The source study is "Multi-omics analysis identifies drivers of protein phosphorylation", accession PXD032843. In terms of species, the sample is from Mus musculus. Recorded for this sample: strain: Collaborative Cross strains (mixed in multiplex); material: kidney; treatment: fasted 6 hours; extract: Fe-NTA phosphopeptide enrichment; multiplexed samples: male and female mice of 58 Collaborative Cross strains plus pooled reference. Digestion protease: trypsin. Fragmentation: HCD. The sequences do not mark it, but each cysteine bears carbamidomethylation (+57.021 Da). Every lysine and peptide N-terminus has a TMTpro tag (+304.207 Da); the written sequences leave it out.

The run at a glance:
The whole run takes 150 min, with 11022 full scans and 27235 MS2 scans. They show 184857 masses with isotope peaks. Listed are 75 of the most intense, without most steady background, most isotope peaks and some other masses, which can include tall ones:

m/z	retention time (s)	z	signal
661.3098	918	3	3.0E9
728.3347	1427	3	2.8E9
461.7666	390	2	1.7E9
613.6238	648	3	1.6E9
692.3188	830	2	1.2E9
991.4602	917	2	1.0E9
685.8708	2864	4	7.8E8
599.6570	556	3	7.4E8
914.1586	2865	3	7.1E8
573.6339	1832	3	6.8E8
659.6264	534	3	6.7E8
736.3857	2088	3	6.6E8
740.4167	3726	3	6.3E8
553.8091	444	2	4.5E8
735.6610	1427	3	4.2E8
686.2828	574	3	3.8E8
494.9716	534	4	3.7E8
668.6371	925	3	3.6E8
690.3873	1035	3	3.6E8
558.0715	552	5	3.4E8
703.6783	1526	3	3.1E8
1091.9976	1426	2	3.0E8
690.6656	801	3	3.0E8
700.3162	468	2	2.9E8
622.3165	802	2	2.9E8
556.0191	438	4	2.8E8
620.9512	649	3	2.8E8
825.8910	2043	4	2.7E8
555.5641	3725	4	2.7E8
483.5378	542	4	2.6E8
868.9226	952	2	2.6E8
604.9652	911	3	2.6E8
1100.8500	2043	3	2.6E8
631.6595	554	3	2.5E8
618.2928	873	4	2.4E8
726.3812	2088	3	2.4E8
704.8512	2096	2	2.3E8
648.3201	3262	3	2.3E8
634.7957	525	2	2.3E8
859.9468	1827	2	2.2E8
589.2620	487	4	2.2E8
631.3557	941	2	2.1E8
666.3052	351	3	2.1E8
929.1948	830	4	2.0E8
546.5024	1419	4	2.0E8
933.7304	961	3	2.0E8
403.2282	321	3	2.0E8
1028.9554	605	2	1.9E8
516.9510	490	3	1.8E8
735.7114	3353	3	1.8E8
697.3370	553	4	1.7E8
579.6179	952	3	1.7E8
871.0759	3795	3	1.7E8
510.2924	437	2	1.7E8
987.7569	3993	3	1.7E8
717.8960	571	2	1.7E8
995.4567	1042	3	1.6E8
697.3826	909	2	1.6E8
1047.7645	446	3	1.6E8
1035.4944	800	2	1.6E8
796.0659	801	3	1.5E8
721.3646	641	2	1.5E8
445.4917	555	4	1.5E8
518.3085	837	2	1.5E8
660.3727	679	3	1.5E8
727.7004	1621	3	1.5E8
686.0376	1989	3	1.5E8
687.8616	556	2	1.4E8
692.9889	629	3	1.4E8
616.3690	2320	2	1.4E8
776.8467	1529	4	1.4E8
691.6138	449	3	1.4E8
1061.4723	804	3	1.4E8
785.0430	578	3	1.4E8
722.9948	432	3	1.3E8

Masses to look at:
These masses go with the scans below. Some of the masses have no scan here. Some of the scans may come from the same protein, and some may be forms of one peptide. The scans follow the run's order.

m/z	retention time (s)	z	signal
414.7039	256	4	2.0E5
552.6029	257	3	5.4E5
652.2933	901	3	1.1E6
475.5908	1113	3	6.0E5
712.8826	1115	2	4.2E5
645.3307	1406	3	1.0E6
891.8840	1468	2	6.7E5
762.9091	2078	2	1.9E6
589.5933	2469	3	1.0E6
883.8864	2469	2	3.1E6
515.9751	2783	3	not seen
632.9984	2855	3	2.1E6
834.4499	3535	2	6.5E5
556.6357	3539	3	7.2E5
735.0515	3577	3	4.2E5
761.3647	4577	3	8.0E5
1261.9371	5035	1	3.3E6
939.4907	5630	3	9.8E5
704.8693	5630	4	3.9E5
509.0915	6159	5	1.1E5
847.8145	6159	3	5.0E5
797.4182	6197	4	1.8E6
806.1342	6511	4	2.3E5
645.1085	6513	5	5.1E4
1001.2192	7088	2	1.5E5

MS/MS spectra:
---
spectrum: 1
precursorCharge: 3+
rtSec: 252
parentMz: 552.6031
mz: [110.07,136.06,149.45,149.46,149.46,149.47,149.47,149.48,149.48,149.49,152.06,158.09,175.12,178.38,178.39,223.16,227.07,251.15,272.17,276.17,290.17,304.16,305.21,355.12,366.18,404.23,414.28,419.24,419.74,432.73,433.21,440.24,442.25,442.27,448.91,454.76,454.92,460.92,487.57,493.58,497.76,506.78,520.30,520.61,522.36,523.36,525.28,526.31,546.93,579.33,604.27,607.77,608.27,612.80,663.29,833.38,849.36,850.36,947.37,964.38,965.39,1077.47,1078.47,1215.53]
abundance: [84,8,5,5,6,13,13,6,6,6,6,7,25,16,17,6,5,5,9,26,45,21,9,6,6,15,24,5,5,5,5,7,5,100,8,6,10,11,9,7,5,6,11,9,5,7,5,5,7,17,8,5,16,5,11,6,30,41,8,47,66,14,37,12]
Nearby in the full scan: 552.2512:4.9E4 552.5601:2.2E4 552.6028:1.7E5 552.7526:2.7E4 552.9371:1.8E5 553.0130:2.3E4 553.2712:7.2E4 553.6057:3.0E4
Possible peptides:
  HHLDGETEEER: 98%
Matched peaks: y(1) (175.12), y(2) (304.16), y(3) (433.21), y(5) (663.29), y(7) (849.36), y(8) (964.38), y(9) (1077.47), y(10)++ (607.77), b(1) (442.27), b(2) (579.33), b(2)++ (290.17), b(4)++ (404.23), b(5)++ (432.73), y(1)-NH3 (158.09), a(1) (414.28), p-NH3+++ (546.93), internal HL-CO (223.16), internal HL (251.15), internal HLD (366.18), imm H (110.07), whole tag (305.21)

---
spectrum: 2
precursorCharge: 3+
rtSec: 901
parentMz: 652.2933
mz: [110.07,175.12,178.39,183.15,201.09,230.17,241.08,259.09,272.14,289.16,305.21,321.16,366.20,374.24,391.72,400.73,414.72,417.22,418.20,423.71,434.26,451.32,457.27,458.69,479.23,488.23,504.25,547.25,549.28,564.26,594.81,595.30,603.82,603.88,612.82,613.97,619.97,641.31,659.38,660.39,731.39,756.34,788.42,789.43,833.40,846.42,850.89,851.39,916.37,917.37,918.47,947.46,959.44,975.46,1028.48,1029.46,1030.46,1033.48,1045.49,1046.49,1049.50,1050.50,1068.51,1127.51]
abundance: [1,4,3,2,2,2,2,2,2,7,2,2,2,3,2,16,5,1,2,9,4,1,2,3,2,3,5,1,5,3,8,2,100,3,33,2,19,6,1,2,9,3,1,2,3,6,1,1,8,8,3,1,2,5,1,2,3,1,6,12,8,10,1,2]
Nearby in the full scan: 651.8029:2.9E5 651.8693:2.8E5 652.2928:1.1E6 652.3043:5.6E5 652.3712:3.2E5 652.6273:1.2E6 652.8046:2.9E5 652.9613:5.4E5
Possible peptides:
  EDLS[+79.9663]PICDHSQNR: 99%
Matched peaks: y(1) (175.12), y(2) (289.16), y(3) (417.22), y(4) (504.25), y(5) (641.31), y(5)++ (321.16), y(6) (756.34), y(7) (916.37), y(7)++ (458.69), y(8) (1029.46), b(1) (434.26), b(2) (549.28), y(2)-NH3 (272.14), b(4)-H3PO4 (731.39), imm H (110.07), whole tag (305.21), y(7) 13C (917.37), y(8) 13C (1030.46)

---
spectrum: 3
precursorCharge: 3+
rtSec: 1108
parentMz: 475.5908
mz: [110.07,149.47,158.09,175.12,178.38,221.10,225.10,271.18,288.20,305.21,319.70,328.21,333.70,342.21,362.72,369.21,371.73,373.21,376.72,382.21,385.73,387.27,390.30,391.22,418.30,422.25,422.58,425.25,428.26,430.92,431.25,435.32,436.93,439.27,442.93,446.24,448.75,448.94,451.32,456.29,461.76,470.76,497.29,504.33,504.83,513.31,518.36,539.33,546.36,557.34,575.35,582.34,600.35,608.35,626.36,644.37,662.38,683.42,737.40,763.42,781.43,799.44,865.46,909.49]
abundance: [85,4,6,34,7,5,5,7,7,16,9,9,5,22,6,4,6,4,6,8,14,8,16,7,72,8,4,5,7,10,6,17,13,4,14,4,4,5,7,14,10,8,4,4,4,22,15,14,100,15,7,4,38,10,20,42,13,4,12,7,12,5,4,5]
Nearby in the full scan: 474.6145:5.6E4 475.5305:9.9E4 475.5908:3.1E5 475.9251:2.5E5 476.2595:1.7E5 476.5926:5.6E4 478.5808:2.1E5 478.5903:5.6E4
Possible peptides:
  LQHSTS[+79.9663]VLR: 85%
  LQHS[+79.9663]TSVLR: 10%
These differ only in where the modification sits.
Matched peaks (top candidate): y(1) (175.12), y(2) (288.20), y(3) (387.27), b(1) (418.30), b(2) (546.36), b(3) (683.42), b(3)++ (342.21), b(4)++ (385.73), y(1)-NH3 (158.09), y(2)-NH3 (271.18), y(4)-H3PO4 (456.29), y(5)-H3PO4 (557.34), y(6)-H3PO4 (644.37), y(7)-H3PO4 (781.43), y(7)-H3PO4++ (391.22), y(8)-H3PO4 (909.49), b(3)-NH3++ (333.70), b(4)-H2O++ (376.72), b(6)-H3PO4++ (470.76), a(1) (390.30), a(2) (518.36), p-H3PO4+++ (442.93), internal HS (225.10), imm H (110.07), whole tag (305.21)

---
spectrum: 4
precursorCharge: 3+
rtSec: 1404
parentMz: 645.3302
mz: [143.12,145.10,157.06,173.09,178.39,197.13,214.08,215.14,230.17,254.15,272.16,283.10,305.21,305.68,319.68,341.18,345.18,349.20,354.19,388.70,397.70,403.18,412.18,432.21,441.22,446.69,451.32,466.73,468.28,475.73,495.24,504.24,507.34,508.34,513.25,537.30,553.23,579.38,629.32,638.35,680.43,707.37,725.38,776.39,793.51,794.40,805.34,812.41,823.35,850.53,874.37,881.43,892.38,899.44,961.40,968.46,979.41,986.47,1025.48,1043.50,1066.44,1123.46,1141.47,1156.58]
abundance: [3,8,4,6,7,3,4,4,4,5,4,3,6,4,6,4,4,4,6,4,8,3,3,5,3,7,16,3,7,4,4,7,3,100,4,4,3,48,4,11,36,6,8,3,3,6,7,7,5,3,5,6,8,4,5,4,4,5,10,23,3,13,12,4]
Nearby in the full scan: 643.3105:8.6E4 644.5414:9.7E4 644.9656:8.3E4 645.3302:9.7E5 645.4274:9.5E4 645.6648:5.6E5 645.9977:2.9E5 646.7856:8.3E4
Possible peptides:
  YS[+79.9663]TSSSSGLTAGK: 95%
Matched peaks: y(1) (451.32), y(2) (508.34), y(3) (579.38), y(4) (680.43), y(5) (793.51), y(6) (850.53), b(1) (468.28), b(4) (823.35), b(8) (1141.47), b(2)-H3PO4 (537.30), b(3)-H3PO4 (638.35), b(4)-H3PO4 (725.38), b(4)-H2O (805.34), b(5)-H3PO4 (812.41), b(5)-H2O (892.38), b(6)-H3PO4 (899.44), b(6)-H2O (979.41), b(7)-H3PO4 (986.47), b(7)-H2O (1066.44), b(8)-H3PO4 (1043.50), b(8)-H2O (1123.46), b(9)-H3PO4 (1156.58), internal TA-CO (145.10), internal TA (173.09), internal LT-H2O (197.13), internal LT (215.14), internal GLT-H2O (254.15), internal GLT (272.16), internal SSGL (345.18), whole tag (305.21)

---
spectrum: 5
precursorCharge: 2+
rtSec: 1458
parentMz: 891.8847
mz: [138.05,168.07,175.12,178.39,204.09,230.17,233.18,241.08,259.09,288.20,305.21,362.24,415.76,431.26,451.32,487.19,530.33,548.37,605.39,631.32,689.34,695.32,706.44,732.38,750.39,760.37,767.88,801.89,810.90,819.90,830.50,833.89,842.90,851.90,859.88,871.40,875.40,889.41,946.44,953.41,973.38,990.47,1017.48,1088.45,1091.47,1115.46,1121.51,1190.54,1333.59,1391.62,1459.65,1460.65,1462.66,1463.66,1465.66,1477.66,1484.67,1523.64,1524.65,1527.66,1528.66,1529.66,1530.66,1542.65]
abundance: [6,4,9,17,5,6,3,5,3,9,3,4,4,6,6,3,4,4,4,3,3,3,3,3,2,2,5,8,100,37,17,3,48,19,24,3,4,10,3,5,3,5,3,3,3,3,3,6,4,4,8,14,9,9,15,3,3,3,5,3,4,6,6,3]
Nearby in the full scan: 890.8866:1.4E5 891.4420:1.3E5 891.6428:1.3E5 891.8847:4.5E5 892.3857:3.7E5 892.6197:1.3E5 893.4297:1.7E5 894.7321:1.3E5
Possible peptides:
  GS[+79.9663]VSDEEMM[+15.9949]ELR: 85%
  GS[+79.9663]VSDEEM[+15.9949]MELR: 15%
These differ only in where the modification sits.
Matched peaks (top candidate): y(1) (175.12), y(2) (288.20), y(5) (695.32), y(7) (953.41), b(1) (362.24), b(7) (1088.45), y(5)-CH4SO (631.32), y(6)-CH4SO (760.37), y(7)-CH4SO (889.41), y(9)-CH4SO (1091.47), y(10)-CH4SO (1190.54), b(2)-H3PO4 (431.26), b(3)-H3PO4 (530.33), b(5)-H3PO4 (732.38), b(7)-H3PO4 (990.47), b(8)-H3PO4 (1121.51), p-H3PO4++ (842.90), p-CH4SO++ (859.88), whole tag (305.21)

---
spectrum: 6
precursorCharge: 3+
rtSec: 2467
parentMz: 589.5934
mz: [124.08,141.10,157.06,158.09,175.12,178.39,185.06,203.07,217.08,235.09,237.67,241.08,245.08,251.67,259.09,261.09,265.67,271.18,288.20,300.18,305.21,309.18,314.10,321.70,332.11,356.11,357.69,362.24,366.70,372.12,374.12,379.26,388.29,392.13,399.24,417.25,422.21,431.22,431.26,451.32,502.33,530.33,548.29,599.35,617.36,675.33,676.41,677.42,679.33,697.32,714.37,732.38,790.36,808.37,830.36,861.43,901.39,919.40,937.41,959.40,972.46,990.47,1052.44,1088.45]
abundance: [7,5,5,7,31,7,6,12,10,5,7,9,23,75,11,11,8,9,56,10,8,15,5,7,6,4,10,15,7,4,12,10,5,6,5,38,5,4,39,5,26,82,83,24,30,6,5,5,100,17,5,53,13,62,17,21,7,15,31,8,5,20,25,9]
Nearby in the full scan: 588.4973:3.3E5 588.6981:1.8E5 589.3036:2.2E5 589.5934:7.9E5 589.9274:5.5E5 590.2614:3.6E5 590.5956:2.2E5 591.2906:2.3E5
Against scan 5, this peptide measures about 16.00 Da lighter. Shared peaks include scan 5's b(1), b(7), y(1) and y(2). Shifted by that mass: that scan's y(5) to 679.33, y(7) to 937.41.
Possible peptides:
  GS[+79.9663]VSDEEMMELR: 99%
Matched peaks: y(1) (175.12), y(2) (288.20), y(3) (417.25), y(4) (548.29), y(5) (679.33), y(6) (808.37), y(7) (937.41), y(8) (1052.44), b(1) (362.24), b(5) (830.36), b(6) (959.40), b(7) (1088.45), y(1)-NH3 (158.09), y(2)-NH3 (271.18), y(3)-H2O (399.24), y(6)-H2O (790.36), y(7)-H2O (919.40), b(2)-H3PO4 (431.26), b(3)-H3PO4 (530.33), b(4)-H3PO4 (617.36), b(4)-H2O (697.32), b(5)-H3PO4 (732.38), b(6)-H3PO4 (861.43), b(7)-H3PO4 (990.47), internal SD-H2O (185.06), internal SD (203.07), internal DE-CO (217.08), internal EE-H2O (241.08), internal DE (245.08), internal EE (259.09), internal EM (261.09), internal SDE-H2O (314.10), internal SDE (332.11), internal DEE-H2O (356.11), internal DEE (374.12), internal EMM (392.13), whole tag (305.21)

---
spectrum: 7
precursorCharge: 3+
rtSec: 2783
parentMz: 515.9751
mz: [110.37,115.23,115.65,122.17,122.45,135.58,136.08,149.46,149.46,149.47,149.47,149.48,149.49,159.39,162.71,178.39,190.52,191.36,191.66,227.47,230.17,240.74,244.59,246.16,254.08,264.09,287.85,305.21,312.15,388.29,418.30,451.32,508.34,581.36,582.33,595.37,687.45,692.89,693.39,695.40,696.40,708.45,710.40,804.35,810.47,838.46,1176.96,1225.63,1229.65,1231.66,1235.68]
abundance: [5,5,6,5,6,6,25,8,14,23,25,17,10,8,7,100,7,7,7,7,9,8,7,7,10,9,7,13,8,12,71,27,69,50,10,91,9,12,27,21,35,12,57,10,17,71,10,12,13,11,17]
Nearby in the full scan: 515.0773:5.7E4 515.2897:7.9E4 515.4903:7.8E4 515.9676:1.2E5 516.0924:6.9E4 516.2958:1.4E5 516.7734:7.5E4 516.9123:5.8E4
Possible peptides:
  LYEQLSGK: 95%
Matched peaks: y(1) (451.32), y(2) (508.34), y(3) (595.37), y(4) (708.45), b(1) (418.30), b(2) (581.36), b(3) (710.40), b(4) (838.46), a(4) (810.47), imm Y (136.08), whole tag (305.21)

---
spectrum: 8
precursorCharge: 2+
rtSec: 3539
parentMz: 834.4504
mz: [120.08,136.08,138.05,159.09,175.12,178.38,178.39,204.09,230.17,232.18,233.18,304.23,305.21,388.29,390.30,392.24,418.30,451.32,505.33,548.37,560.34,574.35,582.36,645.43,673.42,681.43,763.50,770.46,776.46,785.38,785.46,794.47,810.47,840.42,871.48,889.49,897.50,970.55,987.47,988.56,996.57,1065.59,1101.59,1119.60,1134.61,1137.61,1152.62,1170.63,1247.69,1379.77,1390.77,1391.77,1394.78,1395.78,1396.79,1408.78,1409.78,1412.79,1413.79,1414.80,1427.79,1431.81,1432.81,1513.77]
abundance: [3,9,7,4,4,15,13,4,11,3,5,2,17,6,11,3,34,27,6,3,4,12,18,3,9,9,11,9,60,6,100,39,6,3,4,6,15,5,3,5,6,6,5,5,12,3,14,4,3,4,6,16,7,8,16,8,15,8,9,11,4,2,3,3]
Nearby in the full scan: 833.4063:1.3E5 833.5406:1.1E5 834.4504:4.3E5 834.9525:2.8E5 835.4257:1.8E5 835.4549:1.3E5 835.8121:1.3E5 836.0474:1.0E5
Possible peptides:
  ISS[+79.9663]VSEVMK: 99%
Matched peaks: y(1) (451.32), y(2) (582.36), y(3) (681.43), y(4) (810.47), y(5) (897.50), y(6) (996.57), b(1) (418.30), b(2) (505.33), b(6) (987.47), y(7)-H3PO4 (1065.59), y(8)-H3PO4 (1152.62), b(3)-H3PO4 (574.35), b(4)-H3PO4 (673.42), b(5)-H2O (840.42), b(6)-H3PO4 (889.49), b(7)-H3PO4 (988.56), b(8)-H3PO4 (1119.60), a(1) (390.30), p-H3PO4++ (785.46), whole tag (305.21)

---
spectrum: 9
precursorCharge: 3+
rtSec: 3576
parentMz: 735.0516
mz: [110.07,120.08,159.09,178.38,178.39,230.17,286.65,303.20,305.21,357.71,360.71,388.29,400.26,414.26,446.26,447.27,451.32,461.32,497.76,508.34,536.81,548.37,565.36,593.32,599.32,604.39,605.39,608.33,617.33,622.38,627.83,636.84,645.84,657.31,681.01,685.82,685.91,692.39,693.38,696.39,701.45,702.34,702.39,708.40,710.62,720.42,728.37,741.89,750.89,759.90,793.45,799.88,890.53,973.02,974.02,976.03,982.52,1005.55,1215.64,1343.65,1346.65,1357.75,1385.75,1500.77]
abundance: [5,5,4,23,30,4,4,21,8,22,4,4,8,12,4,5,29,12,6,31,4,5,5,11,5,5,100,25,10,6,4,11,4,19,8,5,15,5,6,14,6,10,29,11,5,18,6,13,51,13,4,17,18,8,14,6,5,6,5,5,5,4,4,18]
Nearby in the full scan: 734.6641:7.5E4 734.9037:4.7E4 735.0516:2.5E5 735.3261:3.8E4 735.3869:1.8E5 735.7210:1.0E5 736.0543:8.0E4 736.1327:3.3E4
Possible peptides:
  RPSS[+79.9663]ISWDGLDPGK: 80%
  RPS[+79.9663]SISWDGLDPGK: 20%
These differ only in where the modification sits.
Matched peaks (top candidate): y(1) (451.32), y(2) (508.34), y(3) (605.39), y(3)++ (303.20), y(4) (720.42), y(4)++ (360.71), y(6) (890.53), y(7) (1005.55), b(1) (461.32), b(8)++ (657.31), b(9)++ (685.82), b(11)++ (799.88), b(4)-H3PO4++ (357.71), b(5)-H3PO4++ (414.26), b(6)-H2O++ (497.76), b(8)-H3PO4 (1215.64), b(8)-H3PO4++ (608.33), b(9)-H3PO4++ (636.84), b(10)-H3PO4 (1385.75), b(10)-H3PO4++ (693.38), b(11)-H3PO4 (1500.77), b(11)-H3PO4++ (750.89), p-H3PO4+++ (702.39), imm W (159.09), whole tag (305.21)

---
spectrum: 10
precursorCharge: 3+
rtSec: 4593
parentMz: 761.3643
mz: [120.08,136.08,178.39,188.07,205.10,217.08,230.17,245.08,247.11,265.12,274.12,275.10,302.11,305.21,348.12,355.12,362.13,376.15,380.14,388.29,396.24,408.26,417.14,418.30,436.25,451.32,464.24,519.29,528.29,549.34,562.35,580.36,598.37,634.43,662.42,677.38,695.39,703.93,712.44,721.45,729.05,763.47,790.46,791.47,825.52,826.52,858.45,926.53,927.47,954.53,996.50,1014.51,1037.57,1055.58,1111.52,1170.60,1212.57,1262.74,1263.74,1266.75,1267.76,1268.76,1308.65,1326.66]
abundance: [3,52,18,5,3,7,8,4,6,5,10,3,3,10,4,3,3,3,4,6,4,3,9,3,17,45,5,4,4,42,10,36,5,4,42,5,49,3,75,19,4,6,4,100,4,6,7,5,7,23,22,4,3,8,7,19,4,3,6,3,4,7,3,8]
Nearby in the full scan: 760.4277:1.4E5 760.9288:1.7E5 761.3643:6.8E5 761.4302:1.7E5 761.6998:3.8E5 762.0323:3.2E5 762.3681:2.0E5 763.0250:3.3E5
Possible peptides:
  MLLEYTDSS[+79.9663]YDEK: 85%
  MLLEYTDS[+79.9663]SYDEK: 15%
These differ only in where the modification sits.
Matched peaks (top candidate): y(1) (451.32), y(2) (580.36), y(3) (695.39), y(4) (858.45), b(1) (436.25), b(2) (549.34), b(3) (662.42), b(4) (791.47), b(5) (954.53), b(6) (1055.58), b(7) (1170.60), y(2)-H2O (562.35), y(3)-H2O (677.38), y(5)-H3PO4 (927.47), y(5)-H3PO4++ (464.24), y(6)-H3PO4 (1014.51), b(6)-H2O (1037.57), b(9)-H3PO4 (1326.66), a(1) (408.26), a(3) (634.43), a(4) (763.47), a(5) (926.53), internal TD (217.08), internal DE (245.08), internal YT-H2O (247.11), internal YT (265.12), internal YTD-H2O (362.13), internal YTD (380.14), internal LLEY (519.29), imm Y (136.08), whole tag (305.21)

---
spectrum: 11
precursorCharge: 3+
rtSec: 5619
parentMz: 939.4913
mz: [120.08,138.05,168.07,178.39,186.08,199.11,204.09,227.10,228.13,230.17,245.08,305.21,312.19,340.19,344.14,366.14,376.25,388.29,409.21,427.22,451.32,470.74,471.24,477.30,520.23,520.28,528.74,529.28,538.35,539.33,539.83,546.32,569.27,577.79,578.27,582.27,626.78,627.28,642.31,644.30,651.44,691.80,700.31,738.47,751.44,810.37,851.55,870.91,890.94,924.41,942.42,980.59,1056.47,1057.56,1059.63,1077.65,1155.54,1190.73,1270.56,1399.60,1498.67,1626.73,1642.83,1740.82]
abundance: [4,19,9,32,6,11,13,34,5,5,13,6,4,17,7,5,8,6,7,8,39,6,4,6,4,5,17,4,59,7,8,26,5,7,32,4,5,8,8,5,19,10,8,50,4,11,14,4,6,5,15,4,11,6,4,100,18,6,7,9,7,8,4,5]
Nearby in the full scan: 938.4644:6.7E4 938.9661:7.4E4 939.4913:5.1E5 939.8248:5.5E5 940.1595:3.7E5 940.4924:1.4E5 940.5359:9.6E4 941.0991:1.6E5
Possible peptides:
  ATS[+79.9663]PSNNVDEVQIPEISLSK: 98%
Matched peaks: y(1) (451.32), y(2) (538.35), y(3) (651.44), y(4) (738.47), y(5) (851.55), y(6) (980.59), y(7) (1077.65), y(7)++ (539.33), y(8) (1190.73), b(1) (376.25), b(2) (477.30), b(3) (644.30), b(6) (942.42), b(7) (1056.47), b(8) (1155.54), b(9) (1270.56), b(10) (1399.60), b(11) (1498.67), b(12) (1626.73), y(7)-H2O (1059.63), b(3)-H3PO4 (546.32), b(5)-H2O (810.37), b(6)-H2O (924.41), b(8)-H3PO4 (1057.56), internal PE-CO (199.11), internal PE (227.10), internal VQ (228.13), internal DE (245.08), internal IPE (340.19), internal VDE (344.14), internal PEIS (427.22), internal PSNNVD (627.28), whole tag (305.21), y(7)++ 13C (539.83)

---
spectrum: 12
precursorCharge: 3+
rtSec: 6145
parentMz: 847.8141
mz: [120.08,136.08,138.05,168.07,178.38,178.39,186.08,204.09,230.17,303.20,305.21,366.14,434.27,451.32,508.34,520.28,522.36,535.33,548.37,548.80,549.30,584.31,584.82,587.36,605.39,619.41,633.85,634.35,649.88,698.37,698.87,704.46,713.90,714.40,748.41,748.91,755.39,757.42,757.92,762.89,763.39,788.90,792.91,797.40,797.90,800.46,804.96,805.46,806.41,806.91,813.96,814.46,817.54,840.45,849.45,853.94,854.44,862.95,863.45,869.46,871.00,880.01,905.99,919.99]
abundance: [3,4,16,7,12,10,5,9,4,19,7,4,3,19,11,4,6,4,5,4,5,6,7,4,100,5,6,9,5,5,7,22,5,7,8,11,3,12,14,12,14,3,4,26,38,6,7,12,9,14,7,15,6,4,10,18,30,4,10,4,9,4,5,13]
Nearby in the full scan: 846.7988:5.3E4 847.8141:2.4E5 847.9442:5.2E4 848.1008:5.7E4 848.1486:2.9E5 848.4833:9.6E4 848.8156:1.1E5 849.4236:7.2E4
Possible peptides:
  RGS[+79.9663]ALGIGAVEESLIVPGK: 99%
Matched peaks: y(1) (451.32), y(2) (508.34), y(3) (605.39), y(3)++ (303.20), y(4) (704.46), y(5) (817.54), b(5) (869.46), b(7)++ (520.28), b(8)++ (548.80), b(9)++ (584.31), b(10)++ (633.85), b(11)++ (698.37), b(12)++ (762.89), b(13)++ (806.41), b(14)++ (862.95), b(3)-H3PO4 (587.36), b(9)-H3PO4++ (535.33), b(12)-H3PO4++ (713.90), b(13)-H3PO4++ (757.42), b(13)-H2O++ (797.40), b(14)-H3PO4++ (813.96), b(14)-H2O++ (853.94), whole tag (305.21), b(8)++ 13C (549.30), b(9)++ 13C (584.82), b(10)++ 13C (634.35), b(11)++ 13C (698.87), b(12)-H3PO4++ 13C (714.40), b(13)-H3PO4++ 13C (757.92), b(12)++ 13C (763.39), b(13)-H2O++ 13C (797.90), b(13)++ 13C (806.91), b(14)-H2O++ 13C (854.44)

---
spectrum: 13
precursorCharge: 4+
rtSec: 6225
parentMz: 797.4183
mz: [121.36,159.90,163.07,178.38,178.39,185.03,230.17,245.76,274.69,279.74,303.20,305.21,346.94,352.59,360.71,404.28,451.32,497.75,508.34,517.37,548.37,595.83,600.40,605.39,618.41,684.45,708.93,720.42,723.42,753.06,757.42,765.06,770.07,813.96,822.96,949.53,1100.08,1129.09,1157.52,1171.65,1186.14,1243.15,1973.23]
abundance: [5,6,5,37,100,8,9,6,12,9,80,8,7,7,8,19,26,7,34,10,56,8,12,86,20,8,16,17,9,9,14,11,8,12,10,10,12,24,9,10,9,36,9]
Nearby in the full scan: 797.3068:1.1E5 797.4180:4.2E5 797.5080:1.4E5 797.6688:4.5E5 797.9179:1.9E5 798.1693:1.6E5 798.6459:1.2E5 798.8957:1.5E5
Possible peptides:
  VLTPT[+79.9663]QVMNRPSSISWDGLDPGK: 35%
  VLTPTQVMNRPS[+79.9663]SISWDGLDPGK: 15%
  VLTPTQVMNRPSS[+79.9663]ISWDGLDPGK: 15%
  VLTPTQVMNRPSSIS[+79.9663]WDGLDPGK: 15%
  something else: 20%
These differ only in where the modification sits.
Matched peaks (top candidate): y(1) (451.32), y(2) (508.34), y(3) (605.39), y(3)++ (303.20), y(4) (720.42), y(4)++ (360.71), b(1) (404.28), b(2) (517.37), b(3) (618.41), b(3)-H2O (600.40), b(15)-H3PO4++ (949.53), b(17)-H3PO4++ (1100.08), whole tag (305.21)

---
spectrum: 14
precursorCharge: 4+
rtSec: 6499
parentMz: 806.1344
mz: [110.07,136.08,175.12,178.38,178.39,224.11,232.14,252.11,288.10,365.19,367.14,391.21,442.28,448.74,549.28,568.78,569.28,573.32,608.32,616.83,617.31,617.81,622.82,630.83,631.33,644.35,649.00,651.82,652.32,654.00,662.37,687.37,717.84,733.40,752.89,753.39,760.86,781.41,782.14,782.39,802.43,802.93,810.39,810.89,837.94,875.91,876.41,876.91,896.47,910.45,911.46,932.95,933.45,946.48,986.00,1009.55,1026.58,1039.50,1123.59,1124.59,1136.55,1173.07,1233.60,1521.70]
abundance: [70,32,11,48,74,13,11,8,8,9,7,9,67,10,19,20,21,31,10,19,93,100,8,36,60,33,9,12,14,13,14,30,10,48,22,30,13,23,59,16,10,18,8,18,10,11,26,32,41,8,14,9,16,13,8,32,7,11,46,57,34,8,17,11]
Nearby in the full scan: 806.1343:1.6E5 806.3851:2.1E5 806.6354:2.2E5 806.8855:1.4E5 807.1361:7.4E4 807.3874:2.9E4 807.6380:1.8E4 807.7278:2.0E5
Possible peptides:
  EDLAYLNHIMVSMS[+79.9663]PPEEHAMPIGR: 95%
Matched peaks: y(1) (175.12), y(2) (232.14), y(4) (442.28), y(5) (573.32), y(6) (644.35), y(7) (781.41), y(7)++ (391.21), y(8) (910.45), y(9) (1039.50), y(10) (1136.55), y(10)++ (568.78), y(11) (1233.60), y(11)++ (617.31), b(2) (549.28), b(3) (662.37), b(4) (733.40), b(5) (896.47), b(6) (1009.55), b(7) (1123.59), b(8)++ (630.83), b(9)++ (687.37), b(10)++ (752.89), b(11)++ (802.43), b(13)++ (911.46), y(12)-H3PO4++ (651.82), y(14)-H3PO4++ (760.86), y(15)-H3PO4++ (810.39), y(16)-H3PO4++ (875.91), internal NH-CO (224.11), internal NH (252.11), internal LNH (365.19), imm H (110.07), imm Y (136.08), y(10)++ 13C (569.28), y(11)++ 13C (617.81), y(12)-H3PO4++ 13C (652.32), b(10)++ 13C (753.39), b(11)++ 13C (802.93), b(7) 13C (1124.59)

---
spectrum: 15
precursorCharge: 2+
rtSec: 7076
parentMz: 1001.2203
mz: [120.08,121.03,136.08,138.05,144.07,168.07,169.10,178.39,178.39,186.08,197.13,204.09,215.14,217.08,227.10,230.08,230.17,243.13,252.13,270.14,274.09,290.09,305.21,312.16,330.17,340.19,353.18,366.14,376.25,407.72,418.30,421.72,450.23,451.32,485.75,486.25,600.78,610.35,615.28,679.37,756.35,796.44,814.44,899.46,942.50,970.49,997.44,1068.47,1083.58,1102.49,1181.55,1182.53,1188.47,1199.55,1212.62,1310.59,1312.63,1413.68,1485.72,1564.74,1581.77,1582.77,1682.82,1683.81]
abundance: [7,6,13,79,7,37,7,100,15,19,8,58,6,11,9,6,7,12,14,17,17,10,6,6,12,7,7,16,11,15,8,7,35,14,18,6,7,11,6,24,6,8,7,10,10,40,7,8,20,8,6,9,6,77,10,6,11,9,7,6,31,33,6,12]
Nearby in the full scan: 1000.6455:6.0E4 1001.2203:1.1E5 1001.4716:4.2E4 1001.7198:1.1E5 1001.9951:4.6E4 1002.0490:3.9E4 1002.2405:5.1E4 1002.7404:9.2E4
Possible peptides: unknown

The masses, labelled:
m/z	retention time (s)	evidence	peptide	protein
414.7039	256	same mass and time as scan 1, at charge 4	HHLDGETEEER	Gstm1
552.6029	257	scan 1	HHLDGETEEER	Gstm1
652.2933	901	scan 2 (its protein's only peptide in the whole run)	EDLS[+79.9663]PICDHSQNR	Ptpn2 (rests on one peptide)
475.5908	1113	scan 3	LQHSTS[+79.9663]VLR (site uncertain)	Iqsec1
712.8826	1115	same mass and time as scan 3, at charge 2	LQHSTS[+79.9663]VLR (site uncertain)	Iqsec1
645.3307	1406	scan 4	YS[+79.9663]TSSSSGLTAGK	Immt
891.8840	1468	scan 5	GS[+79.9663]VSDEEMM[+15.9949]ELR (site uncertain)	Lcp1
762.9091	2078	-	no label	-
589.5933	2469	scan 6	GS[+79.9663]VSDEEMMELR	Lcp1
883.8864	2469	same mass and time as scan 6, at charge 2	GS[+79.9663]VSDEEMMELR	Lcp1
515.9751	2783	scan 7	LYEQLSGK	Pebp1
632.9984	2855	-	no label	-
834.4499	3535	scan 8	ISS[+79.9663]VSEVMK	Immt
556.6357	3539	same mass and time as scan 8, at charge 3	ISS[+79.9663]VSEVMK	Immt
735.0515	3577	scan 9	RPSS[+79.9663]ISWDGLDPGK (site uncertain)	Pebp1
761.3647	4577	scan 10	MLLEYTDSS[+79.9663]YDEK (site uncertain)	Gstm1
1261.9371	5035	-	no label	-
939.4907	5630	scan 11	ATS[+79.9663]PSNNVDEVQIPEISLSK	Knop1
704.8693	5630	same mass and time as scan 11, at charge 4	ATS[+79.9663]PSNNVDEVQIPEISLSK	Knop1
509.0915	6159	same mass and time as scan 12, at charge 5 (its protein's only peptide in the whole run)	RGS[+79.9663]ALGIGAVEESLIVPGK	Rap1gap (rests on one peptide)
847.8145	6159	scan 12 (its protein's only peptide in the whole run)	RGS[+79.9663]ALGIGAVEESLIVPGK	Rap1gap (rests on one peptide)
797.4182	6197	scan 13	VLTPT[+79.9663]QVMNRPSSISWDGLDPGK (site uncertain)	Pebp1
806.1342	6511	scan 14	EDLAYLNHIMVSMS[+79.9663]PPEEHAMPIGR	Etv6
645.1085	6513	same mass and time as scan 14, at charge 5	EDLAYLNHIMVSMS[+79.9663]PPEEHAMPIGR	Etv6
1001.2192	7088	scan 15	no label	-

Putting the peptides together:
- Scans 1 and 10: 2 peptides of Glutathione S-transferase Mu 1 (Gstm1, P10649). These scans cover residues 19-31 and 84-94 of its 218 residues.
- Scans 4 and 8: 2 peptides of MICOS complex subunit Mic60 (Immt, Q8CAQ8). These scans cover residues 33-45 and 111-119 of its 757 residues.
- Scans 7, 9 and 13: 3 peptides of Phosphatidylethanolamine-binding protein 1 (Pebp1, P70296). These scans cover residues 40-62 and 180-187 of its 187 residues.